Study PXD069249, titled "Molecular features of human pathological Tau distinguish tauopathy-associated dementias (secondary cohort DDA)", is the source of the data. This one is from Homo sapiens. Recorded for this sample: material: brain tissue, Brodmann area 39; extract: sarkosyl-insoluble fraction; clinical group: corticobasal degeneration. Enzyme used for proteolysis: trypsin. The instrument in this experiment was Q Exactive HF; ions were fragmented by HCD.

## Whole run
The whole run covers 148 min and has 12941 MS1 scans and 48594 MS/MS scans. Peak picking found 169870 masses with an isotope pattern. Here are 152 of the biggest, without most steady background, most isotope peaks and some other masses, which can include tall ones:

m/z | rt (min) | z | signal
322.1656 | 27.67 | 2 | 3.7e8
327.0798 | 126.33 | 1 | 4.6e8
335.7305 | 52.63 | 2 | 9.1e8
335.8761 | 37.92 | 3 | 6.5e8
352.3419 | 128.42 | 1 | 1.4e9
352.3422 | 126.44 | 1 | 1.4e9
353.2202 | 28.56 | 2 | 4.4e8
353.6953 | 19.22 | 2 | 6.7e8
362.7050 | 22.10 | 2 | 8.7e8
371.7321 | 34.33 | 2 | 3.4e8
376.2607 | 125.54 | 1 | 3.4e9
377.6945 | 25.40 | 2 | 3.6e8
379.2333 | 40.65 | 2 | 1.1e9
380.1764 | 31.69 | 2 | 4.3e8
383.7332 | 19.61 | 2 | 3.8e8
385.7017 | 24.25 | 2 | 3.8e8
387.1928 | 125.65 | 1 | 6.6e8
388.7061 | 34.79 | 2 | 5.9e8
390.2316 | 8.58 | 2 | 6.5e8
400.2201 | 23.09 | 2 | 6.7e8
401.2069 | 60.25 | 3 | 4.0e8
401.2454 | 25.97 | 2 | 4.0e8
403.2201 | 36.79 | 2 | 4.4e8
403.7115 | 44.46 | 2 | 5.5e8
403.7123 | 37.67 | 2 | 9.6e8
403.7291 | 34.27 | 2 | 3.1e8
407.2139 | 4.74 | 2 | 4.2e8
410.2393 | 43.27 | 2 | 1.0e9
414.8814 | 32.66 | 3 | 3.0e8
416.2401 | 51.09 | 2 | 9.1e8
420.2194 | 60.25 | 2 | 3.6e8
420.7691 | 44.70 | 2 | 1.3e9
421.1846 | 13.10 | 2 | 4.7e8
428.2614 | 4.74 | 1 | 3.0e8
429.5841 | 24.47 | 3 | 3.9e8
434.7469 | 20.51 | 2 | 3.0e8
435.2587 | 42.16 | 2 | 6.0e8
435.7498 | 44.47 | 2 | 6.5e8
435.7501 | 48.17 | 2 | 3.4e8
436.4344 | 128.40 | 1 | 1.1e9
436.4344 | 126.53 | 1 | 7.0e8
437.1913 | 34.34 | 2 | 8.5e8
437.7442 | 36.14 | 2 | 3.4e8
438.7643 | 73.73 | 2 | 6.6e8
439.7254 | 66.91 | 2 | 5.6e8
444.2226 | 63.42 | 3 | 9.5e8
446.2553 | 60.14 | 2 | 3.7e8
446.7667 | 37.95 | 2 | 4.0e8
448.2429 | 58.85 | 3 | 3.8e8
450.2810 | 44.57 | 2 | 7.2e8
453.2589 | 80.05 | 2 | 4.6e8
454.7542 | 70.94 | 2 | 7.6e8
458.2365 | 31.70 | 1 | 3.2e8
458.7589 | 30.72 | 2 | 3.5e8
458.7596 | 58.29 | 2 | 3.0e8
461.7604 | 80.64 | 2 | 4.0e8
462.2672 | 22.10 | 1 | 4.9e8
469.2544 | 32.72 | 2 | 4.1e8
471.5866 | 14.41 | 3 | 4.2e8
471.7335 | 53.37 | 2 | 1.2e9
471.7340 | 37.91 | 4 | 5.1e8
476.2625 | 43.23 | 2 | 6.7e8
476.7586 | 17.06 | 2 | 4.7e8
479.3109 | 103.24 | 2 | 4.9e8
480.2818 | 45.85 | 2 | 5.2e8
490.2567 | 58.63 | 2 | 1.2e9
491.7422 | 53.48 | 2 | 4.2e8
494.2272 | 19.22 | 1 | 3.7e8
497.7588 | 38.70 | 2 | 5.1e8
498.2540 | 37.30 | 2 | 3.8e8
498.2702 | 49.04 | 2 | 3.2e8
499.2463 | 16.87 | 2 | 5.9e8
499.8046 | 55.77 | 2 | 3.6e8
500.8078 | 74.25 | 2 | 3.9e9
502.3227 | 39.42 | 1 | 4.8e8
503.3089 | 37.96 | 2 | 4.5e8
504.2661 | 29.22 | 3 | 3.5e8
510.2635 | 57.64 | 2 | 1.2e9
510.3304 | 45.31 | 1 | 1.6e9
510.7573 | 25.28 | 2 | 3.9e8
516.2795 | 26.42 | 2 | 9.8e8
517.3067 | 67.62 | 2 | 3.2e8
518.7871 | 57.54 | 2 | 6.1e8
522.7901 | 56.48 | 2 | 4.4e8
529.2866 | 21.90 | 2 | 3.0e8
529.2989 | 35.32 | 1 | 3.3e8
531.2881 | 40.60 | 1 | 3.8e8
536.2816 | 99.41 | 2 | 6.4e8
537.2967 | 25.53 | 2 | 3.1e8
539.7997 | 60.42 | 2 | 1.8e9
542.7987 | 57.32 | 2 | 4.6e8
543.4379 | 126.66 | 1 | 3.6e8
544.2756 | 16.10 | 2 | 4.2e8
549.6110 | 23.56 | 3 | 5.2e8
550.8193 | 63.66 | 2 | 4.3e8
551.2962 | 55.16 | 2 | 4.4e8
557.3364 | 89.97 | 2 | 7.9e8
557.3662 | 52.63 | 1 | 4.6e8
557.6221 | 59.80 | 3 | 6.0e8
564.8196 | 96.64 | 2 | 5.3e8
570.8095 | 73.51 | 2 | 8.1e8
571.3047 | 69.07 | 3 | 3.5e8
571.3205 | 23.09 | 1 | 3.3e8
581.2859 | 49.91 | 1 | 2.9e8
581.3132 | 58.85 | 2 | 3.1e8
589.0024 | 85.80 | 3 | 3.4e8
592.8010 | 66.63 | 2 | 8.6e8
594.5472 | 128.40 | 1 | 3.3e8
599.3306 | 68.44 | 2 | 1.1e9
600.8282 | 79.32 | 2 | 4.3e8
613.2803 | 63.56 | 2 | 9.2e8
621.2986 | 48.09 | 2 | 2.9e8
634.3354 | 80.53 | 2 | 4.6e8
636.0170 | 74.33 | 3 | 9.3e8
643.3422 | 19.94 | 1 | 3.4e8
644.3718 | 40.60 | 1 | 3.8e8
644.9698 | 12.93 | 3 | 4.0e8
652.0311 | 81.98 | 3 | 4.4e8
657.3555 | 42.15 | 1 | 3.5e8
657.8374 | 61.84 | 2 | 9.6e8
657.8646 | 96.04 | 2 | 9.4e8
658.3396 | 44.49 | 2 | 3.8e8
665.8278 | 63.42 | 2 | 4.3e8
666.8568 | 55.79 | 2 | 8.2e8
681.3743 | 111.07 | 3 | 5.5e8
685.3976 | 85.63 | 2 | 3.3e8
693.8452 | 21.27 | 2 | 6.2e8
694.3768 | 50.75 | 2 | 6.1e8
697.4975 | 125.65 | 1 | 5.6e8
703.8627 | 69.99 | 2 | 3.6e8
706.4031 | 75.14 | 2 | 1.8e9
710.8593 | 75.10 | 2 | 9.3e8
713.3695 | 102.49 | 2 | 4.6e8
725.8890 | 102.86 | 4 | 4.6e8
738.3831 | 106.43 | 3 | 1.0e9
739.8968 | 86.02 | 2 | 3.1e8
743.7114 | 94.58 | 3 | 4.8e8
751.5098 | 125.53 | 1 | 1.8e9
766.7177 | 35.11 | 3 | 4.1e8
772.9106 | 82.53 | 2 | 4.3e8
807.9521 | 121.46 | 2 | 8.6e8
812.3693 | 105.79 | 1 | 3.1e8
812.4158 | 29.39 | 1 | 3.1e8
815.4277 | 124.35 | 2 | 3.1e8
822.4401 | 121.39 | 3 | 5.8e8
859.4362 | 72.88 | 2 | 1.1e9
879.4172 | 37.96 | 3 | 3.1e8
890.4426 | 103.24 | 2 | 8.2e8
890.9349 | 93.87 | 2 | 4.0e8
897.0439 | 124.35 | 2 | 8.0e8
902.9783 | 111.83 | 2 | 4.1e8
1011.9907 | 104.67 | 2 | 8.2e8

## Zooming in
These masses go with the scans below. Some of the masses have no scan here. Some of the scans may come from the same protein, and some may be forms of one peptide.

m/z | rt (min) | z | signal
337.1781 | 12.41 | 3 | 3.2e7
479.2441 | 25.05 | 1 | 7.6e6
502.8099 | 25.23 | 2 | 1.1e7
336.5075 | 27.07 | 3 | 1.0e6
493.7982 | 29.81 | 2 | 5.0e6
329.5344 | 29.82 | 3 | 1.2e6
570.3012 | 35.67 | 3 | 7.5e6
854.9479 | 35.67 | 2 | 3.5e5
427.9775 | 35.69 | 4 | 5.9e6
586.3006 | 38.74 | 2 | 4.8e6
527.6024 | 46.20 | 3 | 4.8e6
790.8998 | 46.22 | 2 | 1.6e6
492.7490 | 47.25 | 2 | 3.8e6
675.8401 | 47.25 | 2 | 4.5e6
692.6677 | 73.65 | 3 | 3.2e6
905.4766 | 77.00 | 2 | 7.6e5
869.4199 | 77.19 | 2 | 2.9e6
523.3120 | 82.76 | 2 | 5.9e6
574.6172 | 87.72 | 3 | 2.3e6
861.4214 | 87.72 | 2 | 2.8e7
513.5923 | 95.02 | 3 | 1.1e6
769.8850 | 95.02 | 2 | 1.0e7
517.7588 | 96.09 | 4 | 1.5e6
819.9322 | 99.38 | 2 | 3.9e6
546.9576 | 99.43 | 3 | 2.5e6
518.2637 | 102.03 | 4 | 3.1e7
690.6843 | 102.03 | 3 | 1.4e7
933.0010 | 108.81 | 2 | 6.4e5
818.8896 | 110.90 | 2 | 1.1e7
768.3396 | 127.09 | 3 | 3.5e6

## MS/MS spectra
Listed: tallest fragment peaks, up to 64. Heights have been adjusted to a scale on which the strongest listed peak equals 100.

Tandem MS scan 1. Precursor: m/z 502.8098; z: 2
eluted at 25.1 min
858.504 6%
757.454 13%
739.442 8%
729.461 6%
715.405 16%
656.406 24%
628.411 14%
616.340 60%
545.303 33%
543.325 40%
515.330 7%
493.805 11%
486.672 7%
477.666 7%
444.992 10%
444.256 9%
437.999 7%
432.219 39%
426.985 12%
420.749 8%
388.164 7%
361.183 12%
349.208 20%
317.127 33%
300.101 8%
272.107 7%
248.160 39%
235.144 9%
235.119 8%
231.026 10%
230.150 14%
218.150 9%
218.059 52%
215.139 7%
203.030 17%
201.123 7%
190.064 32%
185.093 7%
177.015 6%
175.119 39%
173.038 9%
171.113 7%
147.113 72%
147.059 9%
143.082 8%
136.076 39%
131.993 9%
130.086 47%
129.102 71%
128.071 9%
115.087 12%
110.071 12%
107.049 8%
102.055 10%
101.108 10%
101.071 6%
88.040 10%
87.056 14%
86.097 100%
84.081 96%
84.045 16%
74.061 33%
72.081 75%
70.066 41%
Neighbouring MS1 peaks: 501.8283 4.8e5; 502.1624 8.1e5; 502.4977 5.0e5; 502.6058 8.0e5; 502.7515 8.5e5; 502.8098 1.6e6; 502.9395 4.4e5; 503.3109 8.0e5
Peaks accounted for: 86.097 = imm L/I, 84.081 = imm K-NH3, 72.081 = imm V, 147.113 = y1, 129.102 = y1-H2O, 130.086 = y1-NH3, 543.325 = b5, 248.160 = y2, 74.061 = imm T, 656.406 = b6, 349.208 = y3, 628.411 = a6, 230.150 = y2-H2O, 757.454 = b7, 493.805 = prec-H2O^2, 101.108 = imm K, 444.256 = b4, 420.749 = b8-H2O^2, 739.442 = b7-H2O, 515.330 = a5, 858.504 = b8, 729.461 = a7
Match: RSSLVITTK
Assignment confidence: 0.99
Other candidates: none close
Protein: Voltage-gated potassium channel subunit beta-2 (KCNAB2, Q13303) (or a close relative)

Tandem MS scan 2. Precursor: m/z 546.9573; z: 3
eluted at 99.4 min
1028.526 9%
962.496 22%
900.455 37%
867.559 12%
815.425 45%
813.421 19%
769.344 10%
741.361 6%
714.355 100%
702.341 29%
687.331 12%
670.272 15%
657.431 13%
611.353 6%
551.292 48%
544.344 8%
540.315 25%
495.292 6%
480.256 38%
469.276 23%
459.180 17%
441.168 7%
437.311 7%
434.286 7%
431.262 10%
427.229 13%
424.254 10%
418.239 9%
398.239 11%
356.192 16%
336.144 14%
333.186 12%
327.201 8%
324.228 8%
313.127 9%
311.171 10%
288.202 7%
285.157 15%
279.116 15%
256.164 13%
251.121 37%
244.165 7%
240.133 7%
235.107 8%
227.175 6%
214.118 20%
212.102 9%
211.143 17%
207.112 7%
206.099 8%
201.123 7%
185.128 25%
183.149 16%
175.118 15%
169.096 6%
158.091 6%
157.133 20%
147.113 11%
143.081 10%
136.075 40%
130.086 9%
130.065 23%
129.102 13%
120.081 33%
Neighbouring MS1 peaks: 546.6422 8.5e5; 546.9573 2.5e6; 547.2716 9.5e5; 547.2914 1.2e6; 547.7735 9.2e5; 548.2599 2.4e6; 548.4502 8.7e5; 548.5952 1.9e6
Peaks accounted for: 714.355 = y6, 551.292 = y5, 136.075 = imm Y, 480.256 = y4, 900.455 = y8, 120.081 = imm F, 540.315 = b7, 185.128 = b2, 469.276 = b6, 157.133 = a2, 214.118 = internal AAA, 813.421 = y7, 175.118 = y1, 285.157 = internal AAAA, 256.164 = b3, 333.186 = y3, 398.239 = b5, 143.081 = internal AA, 327.201 = b4, 235.107 = internal YA, 207.112 = internal YA-CO, 611.353 = b8, 158.091 = y1-NH3
Match: LAAAAAAAQSVYAFSAR
Assignment confidence: 0.99
Other candidates: none close
Protein: Glutathione peroxidase 1 (GPX1, P07203)

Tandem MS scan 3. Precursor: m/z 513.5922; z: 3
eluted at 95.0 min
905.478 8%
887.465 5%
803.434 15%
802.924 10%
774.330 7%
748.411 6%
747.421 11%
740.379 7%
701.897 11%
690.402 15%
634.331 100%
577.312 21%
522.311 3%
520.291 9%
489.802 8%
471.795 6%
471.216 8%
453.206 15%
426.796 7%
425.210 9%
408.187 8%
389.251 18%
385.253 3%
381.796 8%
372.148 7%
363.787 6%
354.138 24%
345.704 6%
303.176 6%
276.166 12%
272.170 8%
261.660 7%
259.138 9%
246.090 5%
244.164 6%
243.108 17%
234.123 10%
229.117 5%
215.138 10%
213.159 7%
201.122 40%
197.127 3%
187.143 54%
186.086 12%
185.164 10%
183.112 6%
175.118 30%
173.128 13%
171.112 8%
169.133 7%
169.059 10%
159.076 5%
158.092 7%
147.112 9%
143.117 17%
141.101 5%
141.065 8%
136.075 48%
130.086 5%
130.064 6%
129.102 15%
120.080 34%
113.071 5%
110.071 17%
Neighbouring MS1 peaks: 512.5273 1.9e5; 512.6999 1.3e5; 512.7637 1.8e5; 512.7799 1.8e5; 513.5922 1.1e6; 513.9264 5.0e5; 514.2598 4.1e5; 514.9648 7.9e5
Peaks accounted for: 634.331 = y6, 187.143 = internal TL-CO, 136.075 = imm Y, 175.118 = y1, 354.138 = b4-H2O, 577.312 = y5, 389.251 = y3, 143.117 = internal LG-CO, 243.108 = internal GGQ, 453.206 = b5-H2O, 276.166 = y2, 186.086 = internal GQ, 747.421 = y7, 169.059 = b2-H2O, 215.138 = internal TL, 259.138 = y2-NH3, 520.291 = y4, 171.112 = internal LG, 905.478 = y9, 471.216 = b5, 774.330 = b8-H2O, 158.092 = y1-NH3, 372.148 = b4, 159.076 = a2, 887.465 = y9-H2O, 246.090 = internal GGM, 197.127 = internal TL-H2O
Match: EGGQVYGTLGGMLTR
Assignment confidence: 0.99
Other candidates: none close
Protein: Proteasome subunit beta type-9 (PSMB9, P28065)

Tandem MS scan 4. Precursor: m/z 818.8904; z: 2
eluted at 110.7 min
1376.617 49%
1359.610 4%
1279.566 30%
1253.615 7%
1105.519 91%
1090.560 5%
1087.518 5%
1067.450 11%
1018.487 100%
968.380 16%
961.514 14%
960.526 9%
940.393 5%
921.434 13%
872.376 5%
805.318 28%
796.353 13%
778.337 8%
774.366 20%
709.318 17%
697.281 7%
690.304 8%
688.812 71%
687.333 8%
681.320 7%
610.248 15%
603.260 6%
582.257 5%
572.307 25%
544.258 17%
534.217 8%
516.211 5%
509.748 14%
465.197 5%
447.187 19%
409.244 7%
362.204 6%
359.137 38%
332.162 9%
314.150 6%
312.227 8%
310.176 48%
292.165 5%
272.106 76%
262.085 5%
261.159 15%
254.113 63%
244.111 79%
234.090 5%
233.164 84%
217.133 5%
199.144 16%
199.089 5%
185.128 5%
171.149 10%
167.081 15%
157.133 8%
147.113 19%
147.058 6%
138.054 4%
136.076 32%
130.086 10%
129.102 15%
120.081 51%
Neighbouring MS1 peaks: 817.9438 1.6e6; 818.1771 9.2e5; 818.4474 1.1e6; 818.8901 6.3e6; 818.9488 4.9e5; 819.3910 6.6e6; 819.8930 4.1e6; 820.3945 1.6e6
Peaks accounted for: 1018.487 = y8, 1105.519 = y9, 233.164 = a2, 244.111 = internal PC(+71.04)-CO, 272.106 = internal PC(+71.04), 688.812 = y11^2, 120.081 = imm F, 1376.617 = y11, 310.176 = y2, 359.137 = internal PC(+71.04)S, 136.076 = imm Y, 1279.566 = y10, 572.307 = y4, 774.366 = y6, 147.113 = y1, 447.187 = internal PFSD, 709.318 = internal PFSDYV, 544.258 = y9-H2O^2, 610.248 = internal PFSDY, 261.159 = b2, 129.102 = y1-H2O, 509.748 = y8^2, 921.434 = y7, 130.086 = y1-NH3, 332.162 = internal SPF, 687.333 = y5, 409.244 = y3, 314.150 = internal SPF-H2O, 603.260 = internal PC(+71.04)SPF, 262.085 = internal C(+71.04)S, 1087.518 = y9-H2O, 465.197 = internal SDYV, 292.165 = y2-H2O, 234.090 = internal C(+71.04)S-CO
Match: FIPC(+71.04)SPFSDYVYK
Assignment confidence: 0.99
Other candidates: none close
Protein: Dihydropyrimidinase-related protein 3 (DPYSL3, Q14195)

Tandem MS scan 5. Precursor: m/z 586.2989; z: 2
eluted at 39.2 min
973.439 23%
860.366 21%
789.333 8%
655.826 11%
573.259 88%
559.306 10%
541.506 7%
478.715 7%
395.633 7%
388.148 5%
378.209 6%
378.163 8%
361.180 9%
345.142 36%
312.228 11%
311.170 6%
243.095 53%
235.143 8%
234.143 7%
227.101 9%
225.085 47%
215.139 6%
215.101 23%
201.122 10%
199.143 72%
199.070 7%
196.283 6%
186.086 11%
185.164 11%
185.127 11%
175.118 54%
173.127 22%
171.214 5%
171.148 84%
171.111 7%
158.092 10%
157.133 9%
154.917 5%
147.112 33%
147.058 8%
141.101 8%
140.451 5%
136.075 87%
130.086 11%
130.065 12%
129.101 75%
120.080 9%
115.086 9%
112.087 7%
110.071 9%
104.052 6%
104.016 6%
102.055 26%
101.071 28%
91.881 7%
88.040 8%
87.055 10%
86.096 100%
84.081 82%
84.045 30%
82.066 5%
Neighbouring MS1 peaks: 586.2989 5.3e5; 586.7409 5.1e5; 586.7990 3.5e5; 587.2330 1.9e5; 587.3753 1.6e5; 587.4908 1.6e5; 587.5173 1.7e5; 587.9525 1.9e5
Peaks accounted for: 86.096 = imm L/I, 573.259 = y5, 171.148 = a2, 199.143 = b2, 175.118 = y1, 860.366 = y8, 312.228 = b3, 158.092 = y1-NH3, 361.180 = y3, 789.333 = y7, 88.040 = imm D, 112.087 = imm R-NH3, 478.715 = y9-NH3^2
Match: VVLATDPDADR
Assignment confidence: 0.99
Other candidates: none close
Protein: Glucose 1,6-bisphosphate synthase (PGM2L1, Q6PCE3)

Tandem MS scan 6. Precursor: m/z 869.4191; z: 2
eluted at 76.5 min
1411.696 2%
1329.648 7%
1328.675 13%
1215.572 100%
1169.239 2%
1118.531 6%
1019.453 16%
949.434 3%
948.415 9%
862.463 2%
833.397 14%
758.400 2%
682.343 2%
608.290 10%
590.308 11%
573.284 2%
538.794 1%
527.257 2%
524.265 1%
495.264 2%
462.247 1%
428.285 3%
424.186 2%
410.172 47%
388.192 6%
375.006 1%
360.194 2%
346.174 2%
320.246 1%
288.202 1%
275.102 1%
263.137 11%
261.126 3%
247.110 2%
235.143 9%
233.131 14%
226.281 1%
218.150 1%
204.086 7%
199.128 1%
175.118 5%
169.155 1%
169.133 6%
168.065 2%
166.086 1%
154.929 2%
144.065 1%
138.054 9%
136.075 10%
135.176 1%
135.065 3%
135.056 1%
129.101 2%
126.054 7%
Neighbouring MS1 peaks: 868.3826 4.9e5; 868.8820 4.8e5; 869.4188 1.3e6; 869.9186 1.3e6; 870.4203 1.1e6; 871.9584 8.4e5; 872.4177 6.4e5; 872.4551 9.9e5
Peaks accounted for: 1215.572 = y10, 410.172 = b3, 1019.453 = y8, 233.131 = internal M(+15.99)L-CO, 833.397 = y6, 263.137 = b2, 590.308 = y4, 608.290 = y10^2, 136.075 = imm Y, 948.415 = y7, 235.143 = a2, 1118.531 = y9, 175.118 = y1, 261.126 = internal M(+15.99)L, 360.194 = internal VM(+15.99)L, 346.174 = b3-CH4SO, 1411.696 = y12-CH4SO, 247.110 = internal VM(+15.99), 573.284 = y4-NH3, 288.202 = y2, 462.247 = y3
Match: YVM(+15.99)LPVADQDQC(+71.04)IR
Assignment confidence: 0.99
Other candidates: none close
Protein: Haptoglobin (HP, P00738)

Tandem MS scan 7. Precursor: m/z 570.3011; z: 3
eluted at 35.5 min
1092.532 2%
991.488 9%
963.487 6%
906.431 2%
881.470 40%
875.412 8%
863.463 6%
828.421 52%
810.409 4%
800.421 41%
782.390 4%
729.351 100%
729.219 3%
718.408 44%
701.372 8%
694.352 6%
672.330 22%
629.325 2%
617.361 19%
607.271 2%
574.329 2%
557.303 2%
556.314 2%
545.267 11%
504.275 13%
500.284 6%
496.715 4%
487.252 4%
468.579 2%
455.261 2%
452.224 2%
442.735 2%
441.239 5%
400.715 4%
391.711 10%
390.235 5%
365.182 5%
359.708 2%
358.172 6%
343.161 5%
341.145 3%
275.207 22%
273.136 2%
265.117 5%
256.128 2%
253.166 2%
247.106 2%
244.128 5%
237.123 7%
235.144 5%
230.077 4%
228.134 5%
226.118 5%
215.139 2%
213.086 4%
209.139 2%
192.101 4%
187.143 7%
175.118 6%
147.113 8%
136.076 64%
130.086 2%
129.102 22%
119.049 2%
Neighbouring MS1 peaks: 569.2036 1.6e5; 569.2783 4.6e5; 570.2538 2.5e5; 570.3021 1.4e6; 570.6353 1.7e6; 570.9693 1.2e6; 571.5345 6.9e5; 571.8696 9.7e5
Peaks accounted for: 729.351 = b7, 136.076 = imm Y, 828.421 = b8, 718.408 = y6, 800.421 = a8, 881.470 = y7, 672.330 = b6, 129.102 = y1-H2O, 275.207 = y2, 617.361 = y5, 504.275 = y4, 991.488 = b9, 147.113 = y1, 237.123 = internal YT-CO, 187.143 = internal TL-CO, 500.284 = b4, 863.463 = y7-H2O, 963.487 = a9, 358.172 = internal NDK, 441.239 = y7^2, 343.161 = internal LND, 365.182 = b7^2, 244.128 = y4-NH3^2, 265.117 = internal YT, 228.134 = internal LN, 390.235 = y3, 230.077 = internal ND, 487.252 = y4-NH3, 810.409 = b8-H2O, 215.139 = internal TL, 1092.532 = b10, 130.086 = y1-NH3, 359.708 = y6^2, 247.106 = internal YT-H2O, 253.166 = b2-NH3, 557.303 = b5
Match: LRTEGDGVYTLNDKK
Assignment confidence: 0.99
Other candidates: none close
Protein: Haptoglobin (HP, P00738) (or a close relative)

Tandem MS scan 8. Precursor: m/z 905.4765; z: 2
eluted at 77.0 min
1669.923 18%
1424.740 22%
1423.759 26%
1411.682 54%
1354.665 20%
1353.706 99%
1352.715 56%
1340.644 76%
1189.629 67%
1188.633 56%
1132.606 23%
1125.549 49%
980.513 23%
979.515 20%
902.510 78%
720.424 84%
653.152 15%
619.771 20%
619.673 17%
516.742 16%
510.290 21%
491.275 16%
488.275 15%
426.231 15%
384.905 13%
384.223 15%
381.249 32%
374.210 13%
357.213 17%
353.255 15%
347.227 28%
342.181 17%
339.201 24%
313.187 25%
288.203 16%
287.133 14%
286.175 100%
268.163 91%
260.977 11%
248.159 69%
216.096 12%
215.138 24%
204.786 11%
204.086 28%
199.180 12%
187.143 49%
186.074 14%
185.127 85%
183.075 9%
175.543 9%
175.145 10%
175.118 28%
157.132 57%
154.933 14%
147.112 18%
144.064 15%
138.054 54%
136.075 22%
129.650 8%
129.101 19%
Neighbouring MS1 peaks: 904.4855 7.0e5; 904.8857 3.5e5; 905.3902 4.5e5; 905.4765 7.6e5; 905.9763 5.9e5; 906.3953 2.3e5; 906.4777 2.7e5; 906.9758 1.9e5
Peaks accounted for: nothing assigned
Match: unknown

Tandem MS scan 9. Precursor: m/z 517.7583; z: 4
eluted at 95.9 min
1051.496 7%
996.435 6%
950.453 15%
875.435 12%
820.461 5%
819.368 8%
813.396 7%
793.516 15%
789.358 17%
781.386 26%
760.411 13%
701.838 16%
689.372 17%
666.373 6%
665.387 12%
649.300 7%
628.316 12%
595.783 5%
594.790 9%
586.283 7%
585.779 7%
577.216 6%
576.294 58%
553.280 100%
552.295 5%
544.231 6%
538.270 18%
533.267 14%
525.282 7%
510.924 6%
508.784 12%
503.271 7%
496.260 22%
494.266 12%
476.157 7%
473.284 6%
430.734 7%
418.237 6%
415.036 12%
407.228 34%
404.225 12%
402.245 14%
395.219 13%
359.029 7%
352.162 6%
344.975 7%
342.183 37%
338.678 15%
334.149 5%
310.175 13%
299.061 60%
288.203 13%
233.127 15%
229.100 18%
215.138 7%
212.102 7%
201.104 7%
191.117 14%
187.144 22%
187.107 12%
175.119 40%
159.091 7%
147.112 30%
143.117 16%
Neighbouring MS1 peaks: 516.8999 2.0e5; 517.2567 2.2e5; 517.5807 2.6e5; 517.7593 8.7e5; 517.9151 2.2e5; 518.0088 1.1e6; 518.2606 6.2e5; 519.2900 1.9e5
Peaks accounted for: nothing assigned
Match: no peptide assigned

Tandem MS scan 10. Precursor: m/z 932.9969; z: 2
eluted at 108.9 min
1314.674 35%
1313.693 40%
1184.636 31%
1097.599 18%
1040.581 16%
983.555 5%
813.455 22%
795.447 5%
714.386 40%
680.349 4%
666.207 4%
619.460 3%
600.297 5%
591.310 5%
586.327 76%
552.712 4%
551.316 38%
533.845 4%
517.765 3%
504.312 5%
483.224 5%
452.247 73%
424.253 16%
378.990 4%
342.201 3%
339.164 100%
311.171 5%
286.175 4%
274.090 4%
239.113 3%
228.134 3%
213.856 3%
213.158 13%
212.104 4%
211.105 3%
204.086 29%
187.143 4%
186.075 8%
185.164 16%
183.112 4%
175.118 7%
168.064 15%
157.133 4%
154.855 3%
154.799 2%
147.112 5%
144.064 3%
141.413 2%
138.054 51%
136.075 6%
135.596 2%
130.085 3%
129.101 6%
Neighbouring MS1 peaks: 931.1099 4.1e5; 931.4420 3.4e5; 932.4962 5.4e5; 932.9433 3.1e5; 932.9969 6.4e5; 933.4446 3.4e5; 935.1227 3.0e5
Peaks accounted for: nothing assigned
Match: unknown

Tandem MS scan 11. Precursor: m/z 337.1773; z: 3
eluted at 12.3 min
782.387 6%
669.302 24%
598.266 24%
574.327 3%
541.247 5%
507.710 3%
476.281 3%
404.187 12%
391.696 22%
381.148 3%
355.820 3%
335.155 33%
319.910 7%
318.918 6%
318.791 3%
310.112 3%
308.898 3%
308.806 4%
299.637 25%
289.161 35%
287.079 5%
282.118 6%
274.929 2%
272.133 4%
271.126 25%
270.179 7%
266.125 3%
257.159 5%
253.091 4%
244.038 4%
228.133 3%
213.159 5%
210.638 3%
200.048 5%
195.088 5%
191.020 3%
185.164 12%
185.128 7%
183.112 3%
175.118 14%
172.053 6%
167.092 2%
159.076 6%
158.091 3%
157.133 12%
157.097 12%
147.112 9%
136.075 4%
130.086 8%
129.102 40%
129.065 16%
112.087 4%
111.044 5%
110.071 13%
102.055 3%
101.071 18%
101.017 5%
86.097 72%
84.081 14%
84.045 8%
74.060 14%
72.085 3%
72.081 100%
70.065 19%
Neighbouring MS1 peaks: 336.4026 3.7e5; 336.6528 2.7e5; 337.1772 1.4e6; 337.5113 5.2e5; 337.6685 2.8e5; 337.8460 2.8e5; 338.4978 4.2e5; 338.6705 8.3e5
Peaks accounted for: 72.081 = imm V, 86.097 = imm L/I, 129.102 = internal GV-CO, 289.161 = y2, 335.155 = y6^2, 299.637 = y5^2, 271.126 = y4^2, 669.302 = y6, 598.266 = y5, 391.696 = y7^2, 101.071 = a2, 129.065 = b2, 175.118 = y1, 110.071 = imm H, 157.133 = internal LA-CO, 185.164 = internal VL-CO, 157.097 = internal GV, 404.187 = y3, 185.128 = internal LA, 270.179 = internal GVL, 782.387 = y7, 195.088 = internal GH, 541.247 = y4, 213.159 = internal VL, 272.133 = y2-NH3, 112.087 = imm R-NH3, 253.091 = internal HD, 381.148 = internal AGHD, 228.133 = b3, 158.091 = y1-NH3, 310.112 = internal GHD, 266.125 = internal AGH, 167.092 = internal GH-CO
Match: AGVLAGHDNR
Assignment confidence: 0.99
Other candidates: none close
Protein: Guanine nucleotide-binding protein G(I)/G(S)/G(T) subunit beta-1 (GNB1, P62873) (or a close relative)

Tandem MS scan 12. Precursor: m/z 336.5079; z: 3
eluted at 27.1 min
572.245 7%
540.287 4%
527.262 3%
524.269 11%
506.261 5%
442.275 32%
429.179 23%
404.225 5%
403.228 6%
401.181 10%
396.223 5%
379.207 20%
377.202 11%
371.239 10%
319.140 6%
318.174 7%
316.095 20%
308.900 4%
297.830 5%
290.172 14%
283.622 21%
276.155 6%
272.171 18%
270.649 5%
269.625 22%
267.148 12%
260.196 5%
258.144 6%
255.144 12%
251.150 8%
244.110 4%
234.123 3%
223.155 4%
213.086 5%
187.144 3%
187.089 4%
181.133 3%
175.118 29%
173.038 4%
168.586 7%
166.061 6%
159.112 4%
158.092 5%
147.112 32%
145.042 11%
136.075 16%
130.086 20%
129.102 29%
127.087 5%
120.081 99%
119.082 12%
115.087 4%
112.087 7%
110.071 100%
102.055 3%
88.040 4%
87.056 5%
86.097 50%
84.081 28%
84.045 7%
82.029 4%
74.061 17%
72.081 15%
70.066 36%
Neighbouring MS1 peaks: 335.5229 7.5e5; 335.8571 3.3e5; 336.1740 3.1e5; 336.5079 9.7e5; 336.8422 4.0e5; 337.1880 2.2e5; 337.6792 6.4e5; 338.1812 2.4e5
Peaks accounted for: 110.071 = imm H, 86.097 = imm L/I, 70.066 = imm P, 442.275 = y4, 175.118 = y1, 429.179 = b4, 283.622 = b5^2, 316.095 = b3, 272.171 = y2, 72.081 = imm V, 290.172 = y5^2, 255.144 = y2-NH3, 371.239 = y3, 401.181 = a4, 251.150 = internal LH, 112.087 = imm R-NH3, 319.140 = b6^2, 158.092 = y1-NH3, 223.155 = internal LH-CO
Match: M(+15.99)AD(-18.01)LHAVPR
Assignment confidence: 0.75
Other candidates: something unlisted - 0.25
Protein: Dihydropyrimidinase-related protein 3 (DPYSL3, Q14195), if the peptide is right

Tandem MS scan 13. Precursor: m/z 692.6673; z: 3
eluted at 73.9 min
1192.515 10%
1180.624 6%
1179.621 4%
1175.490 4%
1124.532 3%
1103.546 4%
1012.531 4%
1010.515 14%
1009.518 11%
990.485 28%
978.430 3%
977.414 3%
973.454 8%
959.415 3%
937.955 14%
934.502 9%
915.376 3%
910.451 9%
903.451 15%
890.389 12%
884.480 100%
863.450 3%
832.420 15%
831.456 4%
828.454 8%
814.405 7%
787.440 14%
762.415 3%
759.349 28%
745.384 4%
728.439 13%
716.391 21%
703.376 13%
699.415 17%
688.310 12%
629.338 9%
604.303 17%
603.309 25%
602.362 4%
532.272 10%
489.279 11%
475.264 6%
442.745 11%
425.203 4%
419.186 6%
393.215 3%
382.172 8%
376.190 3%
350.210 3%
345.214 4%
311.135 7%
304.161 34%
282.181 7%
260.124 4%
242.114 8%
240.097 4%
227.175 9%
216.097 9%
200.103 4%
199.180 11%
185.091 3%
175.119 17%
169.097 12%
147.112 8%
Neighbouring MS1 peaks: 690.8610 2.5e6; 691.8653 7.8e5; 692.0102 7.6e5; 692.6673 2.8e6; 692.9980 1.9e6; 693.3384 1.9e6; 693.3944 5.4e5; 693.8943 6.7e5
Peaks accounted for: 884.480 = y8, 304.161 = y2, 759.349 = b7, 603.309 = y5, 716.391 = y6, 175.119 = y1, 787.440 = y7, 890.389 = b8, 688.310 = b6, 169.097 = internal PA, 442.745 = y8^2, 1192.515 = b11, 532.272 = y4, 216.097 = internal SQ, 282.181 = internal PAL, 419.186 = y3, 1175.490 = b11-NH3, 1012.531 = y9, 959.415 = b9-H2O, 977.414 = b9
Match: KTDDVEAMSSQPALALDER
Assignment confidence: 0.99
Other candidates: none close
Protein: Microtubule-associated protein 1B (MAP1B, P46821)

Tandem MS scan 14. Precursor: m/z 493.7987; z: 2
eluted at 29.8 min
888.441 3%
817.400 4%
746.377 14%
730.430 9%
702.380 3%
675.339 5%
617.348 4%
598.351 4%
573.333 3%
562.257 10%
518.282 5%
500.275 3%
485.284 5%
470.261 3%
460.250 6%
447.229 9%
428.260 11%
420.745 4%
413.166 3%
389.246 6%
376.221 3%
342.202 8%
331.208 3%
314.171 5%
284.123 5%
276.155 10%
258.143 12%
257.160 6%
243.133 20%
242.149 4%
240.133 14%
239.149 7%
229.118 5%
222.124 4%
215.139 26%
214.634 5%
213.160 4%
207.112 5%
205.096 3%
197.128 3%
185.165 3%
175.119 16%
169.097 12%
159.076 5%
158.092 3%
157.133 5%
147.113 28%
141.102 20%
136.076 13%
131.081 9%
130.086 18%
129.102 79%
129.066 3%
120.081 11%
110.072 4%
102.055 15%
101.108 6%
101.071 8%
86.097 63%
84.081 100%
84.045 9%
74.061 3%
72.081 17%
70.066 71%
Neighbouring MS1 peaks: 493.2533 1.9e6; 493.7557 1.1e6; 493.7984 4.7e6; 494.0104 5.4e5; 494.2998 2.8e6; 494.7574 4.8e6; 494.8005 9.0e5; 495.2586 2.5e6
Peaks accounted for: 84.081 = imm K-NH3, 129.102 = y1-H2O, 86.097 = imm L/I, 147.113 = y1, 130.086 = y1-NH3, 72.081 = imm V, 102.055 = imm E, 240.133 = b2-NH3, 258.143 = y2-H2O, 276.155 = y2, 84.045 = imm E-H2O, 730.430 = y6, 101.071 = imm Q, 342.202 = internal LVE, 239.149 = b2-H2O, 101.108 = a1, 257.160 = b2, 485.284 = prec-NH3^2, 518.282 = y4, 617.348 = y5, 598.351 = b5, 420.745 = b7^2, 470.261 = internal QLVE, 500.275 = y4-H2O
Match: KQLVEIEK
Assignment confidence: 0.99
Other candidates: none close
Protein: Haptoglobin (HP, P00738) (or a close relative)

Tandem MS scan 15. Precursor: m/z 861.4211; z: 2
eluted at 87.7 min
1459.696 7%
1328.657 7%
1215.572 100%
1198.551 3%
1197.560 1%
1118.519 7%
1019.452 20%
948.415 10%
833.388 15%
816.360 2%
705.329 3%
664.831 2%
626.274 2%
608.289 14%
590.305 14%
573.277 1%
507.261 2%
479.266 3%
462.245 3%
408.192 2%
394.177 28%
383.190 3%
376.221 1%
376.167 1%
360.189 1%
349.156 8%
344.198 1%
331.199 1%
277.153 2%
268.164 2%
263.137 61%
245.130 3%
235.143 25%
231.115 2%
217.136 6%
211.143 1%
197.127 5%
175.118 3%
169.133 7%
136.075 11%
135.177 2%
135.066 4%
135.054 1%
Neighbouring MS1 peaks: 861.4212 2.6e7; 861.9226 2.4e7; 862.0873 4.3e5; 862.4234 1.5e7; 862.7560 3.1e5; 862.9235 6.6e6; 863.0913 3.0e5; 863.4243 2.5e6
Relative to scan 6, this peptide measures about 16.00 Da lighter. Shared peaks include scan 6's y3, y4, y6, y7, y8, y9, y10 and y10^2. Shifted by that mass: scan 6's b3 to 394.177.
Peaks accounted for: 1215.572 = y10, 263.137 = b2, 394.177 = b3, 235.143 = a2, 1019.452 = y8, 833.388 = y6, 608.289 = y10^2, 590.305 = y4, 136.075 = imm Y, 948.415 = y7, 169.133 = internal PV-CO, 1459.696 = y12, 1118.519 = y9, 1328.657 = y11, 197.127 = internal PV, 1198.551 = y10-NH3, 175.118 = y1, 462.245 = y3, 705.329 = y5, 479.266 = a4, 245.130 = b2-H2O, 383.190 = internal PVAD, 664.831 = y11^2, 268.164 = internal PVA, 507.261 = b4, 626.274 = internal PVADQD, 231.115 = internal VM, 816.360 = y6-NH3, 1197.560 = y10-H2O, 344.198 = internal VML, 573.277 = y4-NH3, 211.143 = internal LP, 376.167 = b3-H2O
Match: YVMLPVADQDQC(+71.04)IR
Assignment confidence: 0.99
Other candidates: none close
Protein: Haptoglobin (HP, P00738)

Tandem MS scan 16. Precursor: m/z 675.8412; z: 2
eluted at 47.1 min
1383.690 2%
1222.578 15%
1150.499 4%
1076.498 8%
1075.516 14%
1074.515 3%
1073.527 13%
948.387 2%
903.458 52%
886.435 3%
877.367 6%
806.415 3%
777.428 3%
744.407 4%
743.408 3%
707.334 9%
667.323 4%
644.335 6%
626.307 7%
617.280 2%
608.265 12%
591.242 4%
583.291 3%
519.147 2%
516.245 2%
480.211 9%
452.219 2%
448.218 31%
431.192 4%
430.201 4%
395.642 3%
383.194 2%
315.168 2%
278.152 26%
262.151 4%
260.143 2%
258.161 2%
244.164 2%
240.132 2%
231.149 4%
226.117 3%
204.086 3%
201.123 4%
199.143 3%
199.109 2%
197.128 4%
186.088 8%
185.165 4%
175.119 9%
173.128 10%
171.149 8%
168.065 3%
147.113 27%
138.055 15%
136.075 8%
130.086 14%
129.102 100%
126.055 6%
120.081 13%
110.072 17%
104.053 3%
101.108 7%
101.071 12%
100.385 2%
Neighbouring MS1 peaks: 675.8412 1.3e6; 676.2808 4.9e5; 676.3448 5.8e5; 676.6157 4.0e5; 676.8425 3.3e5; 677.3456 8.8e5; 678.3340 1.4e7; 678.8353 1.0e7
Peaks accounted for: 129.102 = y1-H2O, 903.458 = y8, 448.218 = b4, 147.113 = y1, 278.152 = y2, 1222.578 = y11, 130.086 = y1-NH3, 1075.516 = y10, 120.081 = imm F, 1073.527 = b10, 101.071 = imm Q, 608.265 = y5, 707.334 = y6, 480.211 = y4, 171.149 = internal VV-CO, 101.108 = a1, 644.335 = b6, 197.128 = internal PV, 430.201 = b4-H2O, 431.192 = b4-NH3, 591.242 = y5-NH3, 667.323 = prec-NH3^2, 199.143 = internal VV, 104.053 = imm M, 743.408 = b7, 886.435 = y8-NH3, 806.415 = y7, 258.161 = b2-H2O, 315.168 = internal VQS, 260.143 = y2-H2O
Match: KFGDPVVQSDMK
Assignment confidence: 0.99
Other candidates: none close
Protein: Heat shock 70 kDa protein 1A (HSPA1A, P0DMV8)

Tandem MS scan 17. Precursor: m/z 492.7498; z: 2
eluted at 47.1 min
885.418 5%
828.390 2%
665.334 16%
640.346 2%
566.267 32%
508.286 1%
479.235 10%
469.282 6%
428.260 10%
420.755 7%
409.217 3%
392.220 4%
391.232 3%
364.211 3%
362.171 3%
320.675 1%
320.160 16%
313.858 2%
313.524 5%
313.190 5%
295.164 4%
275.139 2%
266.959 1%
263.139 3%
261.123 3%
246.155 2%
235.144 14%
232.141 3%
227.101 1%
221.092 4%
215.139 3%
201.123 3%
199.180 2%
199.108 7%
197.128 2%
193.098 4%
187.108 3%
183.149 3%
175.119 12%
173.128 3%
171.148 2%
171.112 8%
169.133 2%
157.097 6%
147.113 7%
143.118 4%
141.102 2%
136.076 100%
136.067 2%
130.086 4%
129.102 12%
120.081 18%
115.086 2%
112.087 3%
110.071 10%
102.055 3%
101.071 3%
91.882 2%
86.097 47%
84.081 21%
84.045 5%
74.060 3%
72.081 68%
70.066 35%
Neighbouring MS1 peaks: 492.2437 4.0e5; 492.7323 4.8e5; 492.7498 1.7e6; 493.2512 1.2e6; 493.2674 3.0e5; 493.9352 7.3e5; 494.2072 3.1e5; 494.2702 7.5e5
Peaks accounted for: 136.076 = imm Y, 72.081 = imm V, 566.267 = y5, 320.160 = b3, 665.334 = y6, 235.144 = internal YV-CO, 175.119 = y1, 129.102 = a2, 479.235 = y4, 157.097 = b2, 885.418 = y8, 221.092 = internal GY, 193.098 = internal GY-CO, 112.087 = imm R-NH3, 263.139 = internal YV, 232.141 = y2, 187.108 = internal VS
Match: VGYVSGW(+3.99)GR
Assignment confidence: 0.90
Other candidates: none close
Protein: Haptoglobin (HP, P00738)

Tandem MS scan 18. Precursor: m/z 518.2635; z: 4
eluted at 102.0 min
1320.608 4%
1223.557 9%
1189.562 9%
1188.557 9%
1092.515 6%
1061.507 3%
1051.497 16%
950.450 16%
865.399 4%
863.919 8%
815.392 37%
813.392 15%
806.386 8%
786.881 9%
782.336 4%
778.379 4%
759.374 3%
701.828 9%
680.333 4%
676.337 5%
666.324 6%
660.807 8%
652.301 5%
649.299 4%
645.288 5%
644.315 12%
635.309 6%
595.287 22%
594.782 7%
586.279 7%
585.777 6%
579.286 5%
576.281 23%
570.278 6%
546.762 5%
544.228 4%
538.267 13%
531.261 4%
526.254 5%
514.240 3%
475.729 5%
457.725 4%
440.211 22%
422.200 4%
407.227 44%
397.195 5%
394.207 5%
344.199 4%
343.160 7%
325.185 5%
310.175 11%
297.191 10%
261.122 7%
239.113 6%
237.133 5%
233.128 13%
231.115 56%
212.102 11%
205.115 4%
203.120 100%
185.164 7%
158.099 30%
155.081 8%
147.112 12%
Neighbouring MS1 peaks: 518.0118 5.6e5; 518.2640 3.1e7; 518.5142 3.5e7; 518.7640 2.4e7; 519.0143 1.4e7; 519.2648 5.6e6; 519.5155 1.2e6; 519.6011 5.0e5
Peaks accounted for: 203.120 = a2, 231.115 = b2, 407.227 = y3, 815.392 = y14^2, 576.281 = y15^3, 440.211 = internal PGGID, 1051.497 = y8, 950.450 = y7, 813.392 = y6, 538.267 = y4, 644.315 = y10^2, 147.112 = y1, 310.175 = y2, 212.102 = internal PGG, 1189.562 = y9 iso1, 1188.557 = y9, 786.881 = y13^2, 701.828 = y11^2, 155.081 = internal PG, 806.386 = y14-H2O^2, 863.919 = y15^2, 261.122 = y4-NH3^2, 594.782 = y9^2, 343.160 = internal GGID, 586.279 = y9-H2O^2 iso1, 585.777 = y9-H2O^2, 239.113 = internal HT, 666.324 = y5, 635.309 = y10-H2O^2, 237.133 = internal VH, 325.185 = internal IPGG, 475.729 = y7^2, 526.254 = y8^2, 544.228 = internal HFQM, 344.199 = b3, 649.299 = y5-NH3, 514.240 = internal THFQ
Match: MVIPGGIDVHTHFQMPYK
Assignment confidence: 0.99
Other candidates: none close
Protein: Dihydropyrimidinase-related protein 3 (DPYSL3, Q14195)

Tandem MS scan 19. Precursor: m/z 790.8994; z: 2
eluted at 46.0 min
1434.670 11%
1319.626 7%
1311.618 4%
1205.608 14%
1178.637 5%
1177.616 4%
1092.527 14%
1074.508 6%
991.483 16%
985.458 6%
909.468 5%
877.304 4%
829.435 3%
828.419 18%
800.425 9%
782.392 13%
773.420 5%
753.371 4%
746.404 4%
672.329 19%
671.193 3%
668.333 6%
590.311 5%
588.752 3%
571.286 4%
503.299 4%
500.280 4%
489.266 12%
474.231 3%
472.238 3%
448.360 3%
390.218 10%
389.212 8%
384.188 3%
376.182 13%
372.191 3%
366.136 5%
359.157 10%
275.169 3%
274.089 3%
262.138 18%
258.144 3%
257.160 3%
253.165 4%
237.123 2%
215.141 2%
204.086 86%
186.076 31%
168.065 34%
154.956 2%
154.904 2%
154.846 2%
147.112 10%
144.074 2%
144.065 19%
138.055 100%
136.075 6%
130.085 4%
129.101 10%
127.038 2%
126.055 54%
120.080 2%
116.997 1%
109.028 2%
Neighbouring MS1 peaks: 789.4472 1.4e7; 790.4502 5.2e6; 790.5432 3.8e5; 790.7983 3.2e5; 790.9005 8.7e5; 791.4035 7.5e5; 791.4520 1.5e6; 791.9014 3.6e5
Compared with scan 7, the neutral mass is about 128.10 Da lighter. Recurring here: scan 7's b4, b6, b8, b9, b10 and y1. Shifted by that mass: that scan's y3 to 262.138 (y2 here), y4 to 376.182 (y3 here), y5 to 489.266 (y4 here), y6 to 590.311 (y5 here), y7 to 753.371 (y6 here).
Peaks accounted for: 672.329 = b6, 262.138 = y2, 828.419 = b8, 991.483 = b9, 1205.608 = b11, 1092.527 = b10, 376.182 = y3, 782.392 = prec-NH3^2, 489.266 = y4, 1434.670 = b13, 147.112 = y1, 359.157 = y3-NH3, 129.101 = y1-H2O, 800.425 = a8, 1074.508 = b10-H2O, 136.075 = imm Y, 909.468 = y8, 590.311 = y5, 500.280 = b4, 1177.616 = a11, 753.371 = y6, 130.085 = y1-NH3, 1311.618 = y12, 253.165 = b2-NH3, 472.238 = y4-NH3
Match: LRTEGDGVYTLNDK
Assignment confidence: 0.99
Other candidates: none close
Protein: Haptoglobin (HP, P00738) (or a close relative)

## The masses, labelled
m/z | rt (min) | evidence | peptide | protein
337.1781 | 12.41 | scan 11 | AGVLAGHDNR | GNB1 (or a close relative)
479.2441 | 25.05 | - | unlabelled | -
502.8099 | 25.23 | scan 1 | RSSLVITTK | KCNAB2 (or a close relative)
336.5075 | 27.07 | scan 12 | M(+15.99)AD(-18.01)LHAVPR (uncertain) | DPYSL3, if the peptide is right
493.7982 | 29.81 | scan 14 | KQLVEIEK | HP (or a close relative)
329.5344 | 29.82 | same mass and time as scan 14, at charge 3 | KQLVEIEK | HP (or a close relative)
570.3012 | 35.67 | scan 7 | LRTEGDGVYTLNDKK | HP (or a close relative)
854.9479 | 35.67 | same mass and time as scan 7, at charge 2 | LRTEGDGVYTLNDKK | HP (or a close relative)
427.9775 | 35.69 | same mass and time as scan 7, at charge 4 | LRTEGDGVYTLNDKK | HP (or a close relative)
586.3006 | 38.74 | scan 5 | VVLATDPDADR | PGM2L1
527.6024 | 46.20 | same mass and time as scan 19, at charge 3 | LRTEGDGVYTLNDK | HP (or a close relative)
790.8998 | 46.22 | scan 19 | LRTEGDGVYTLNDK | HP (or a close relative)
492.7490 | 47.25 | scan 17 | VGYVSGW(+3.99)GR | HP
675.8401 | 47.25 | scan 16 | KFGDPVVQSDMK | HSPA1A
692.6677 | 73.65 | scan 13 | KTDDVEAMSSQPALALDER | MAP1B
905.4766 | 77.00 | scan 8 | unlabelled | -
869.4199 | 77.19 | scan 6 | YVM(+15.99)LPVADQDQC(+71.04)IR | HP
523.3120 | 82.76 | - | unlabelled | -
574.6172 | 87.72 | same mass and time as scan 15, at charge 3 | YVMLPVADQDQC(+71.04)IR | HP
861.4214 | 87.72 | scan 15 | YVMLPVADQDQC(+71.04)IR | HP
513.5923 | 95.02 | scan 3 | EGGQVYGTLGGMLTR | PSMB9
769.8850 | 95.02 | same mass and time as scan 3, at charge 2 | EGGQVYGTLGGMLTR | PSMB9
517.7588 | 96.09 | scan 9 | unlabelled | -
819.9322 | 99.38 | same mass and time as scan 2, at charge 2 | LAAAAAAAQSVYAFSAR | GPX1
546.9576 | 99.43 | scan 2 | LAAAAAAAQSVYAFSAR | GPX1
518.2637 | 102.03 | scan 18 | MVIPGGIDVHTHFQMPYK | DPYSL3
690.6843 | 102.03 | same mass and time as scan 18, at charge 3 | MVIPGGIDVHTHFQMPYK | DPYSL3
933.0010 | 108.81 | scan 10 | unlabelled | -
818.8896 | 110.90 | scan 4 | FIPC(+71.04)SPFSDYVYK | DPYSL3
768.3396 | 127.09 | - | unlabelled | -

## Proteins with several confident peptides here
- Scans 4 and 18: 2 peptides of Dihydropyrimidinase-related protein 3 (DPYSL3, Q14195). These scans cover residues 64-81 and 468-480 of its 570 residues. Scan 12 may belong here too.
- Scans 6, 7, 14, 15, 17 and 19: 5 peptides of Haptoglobin (HP, P00738). These scans cover residues 58-72, 228-235, 278-286 and 298-311 of its 406 residues. 3 of the peptides could also come from a close relative.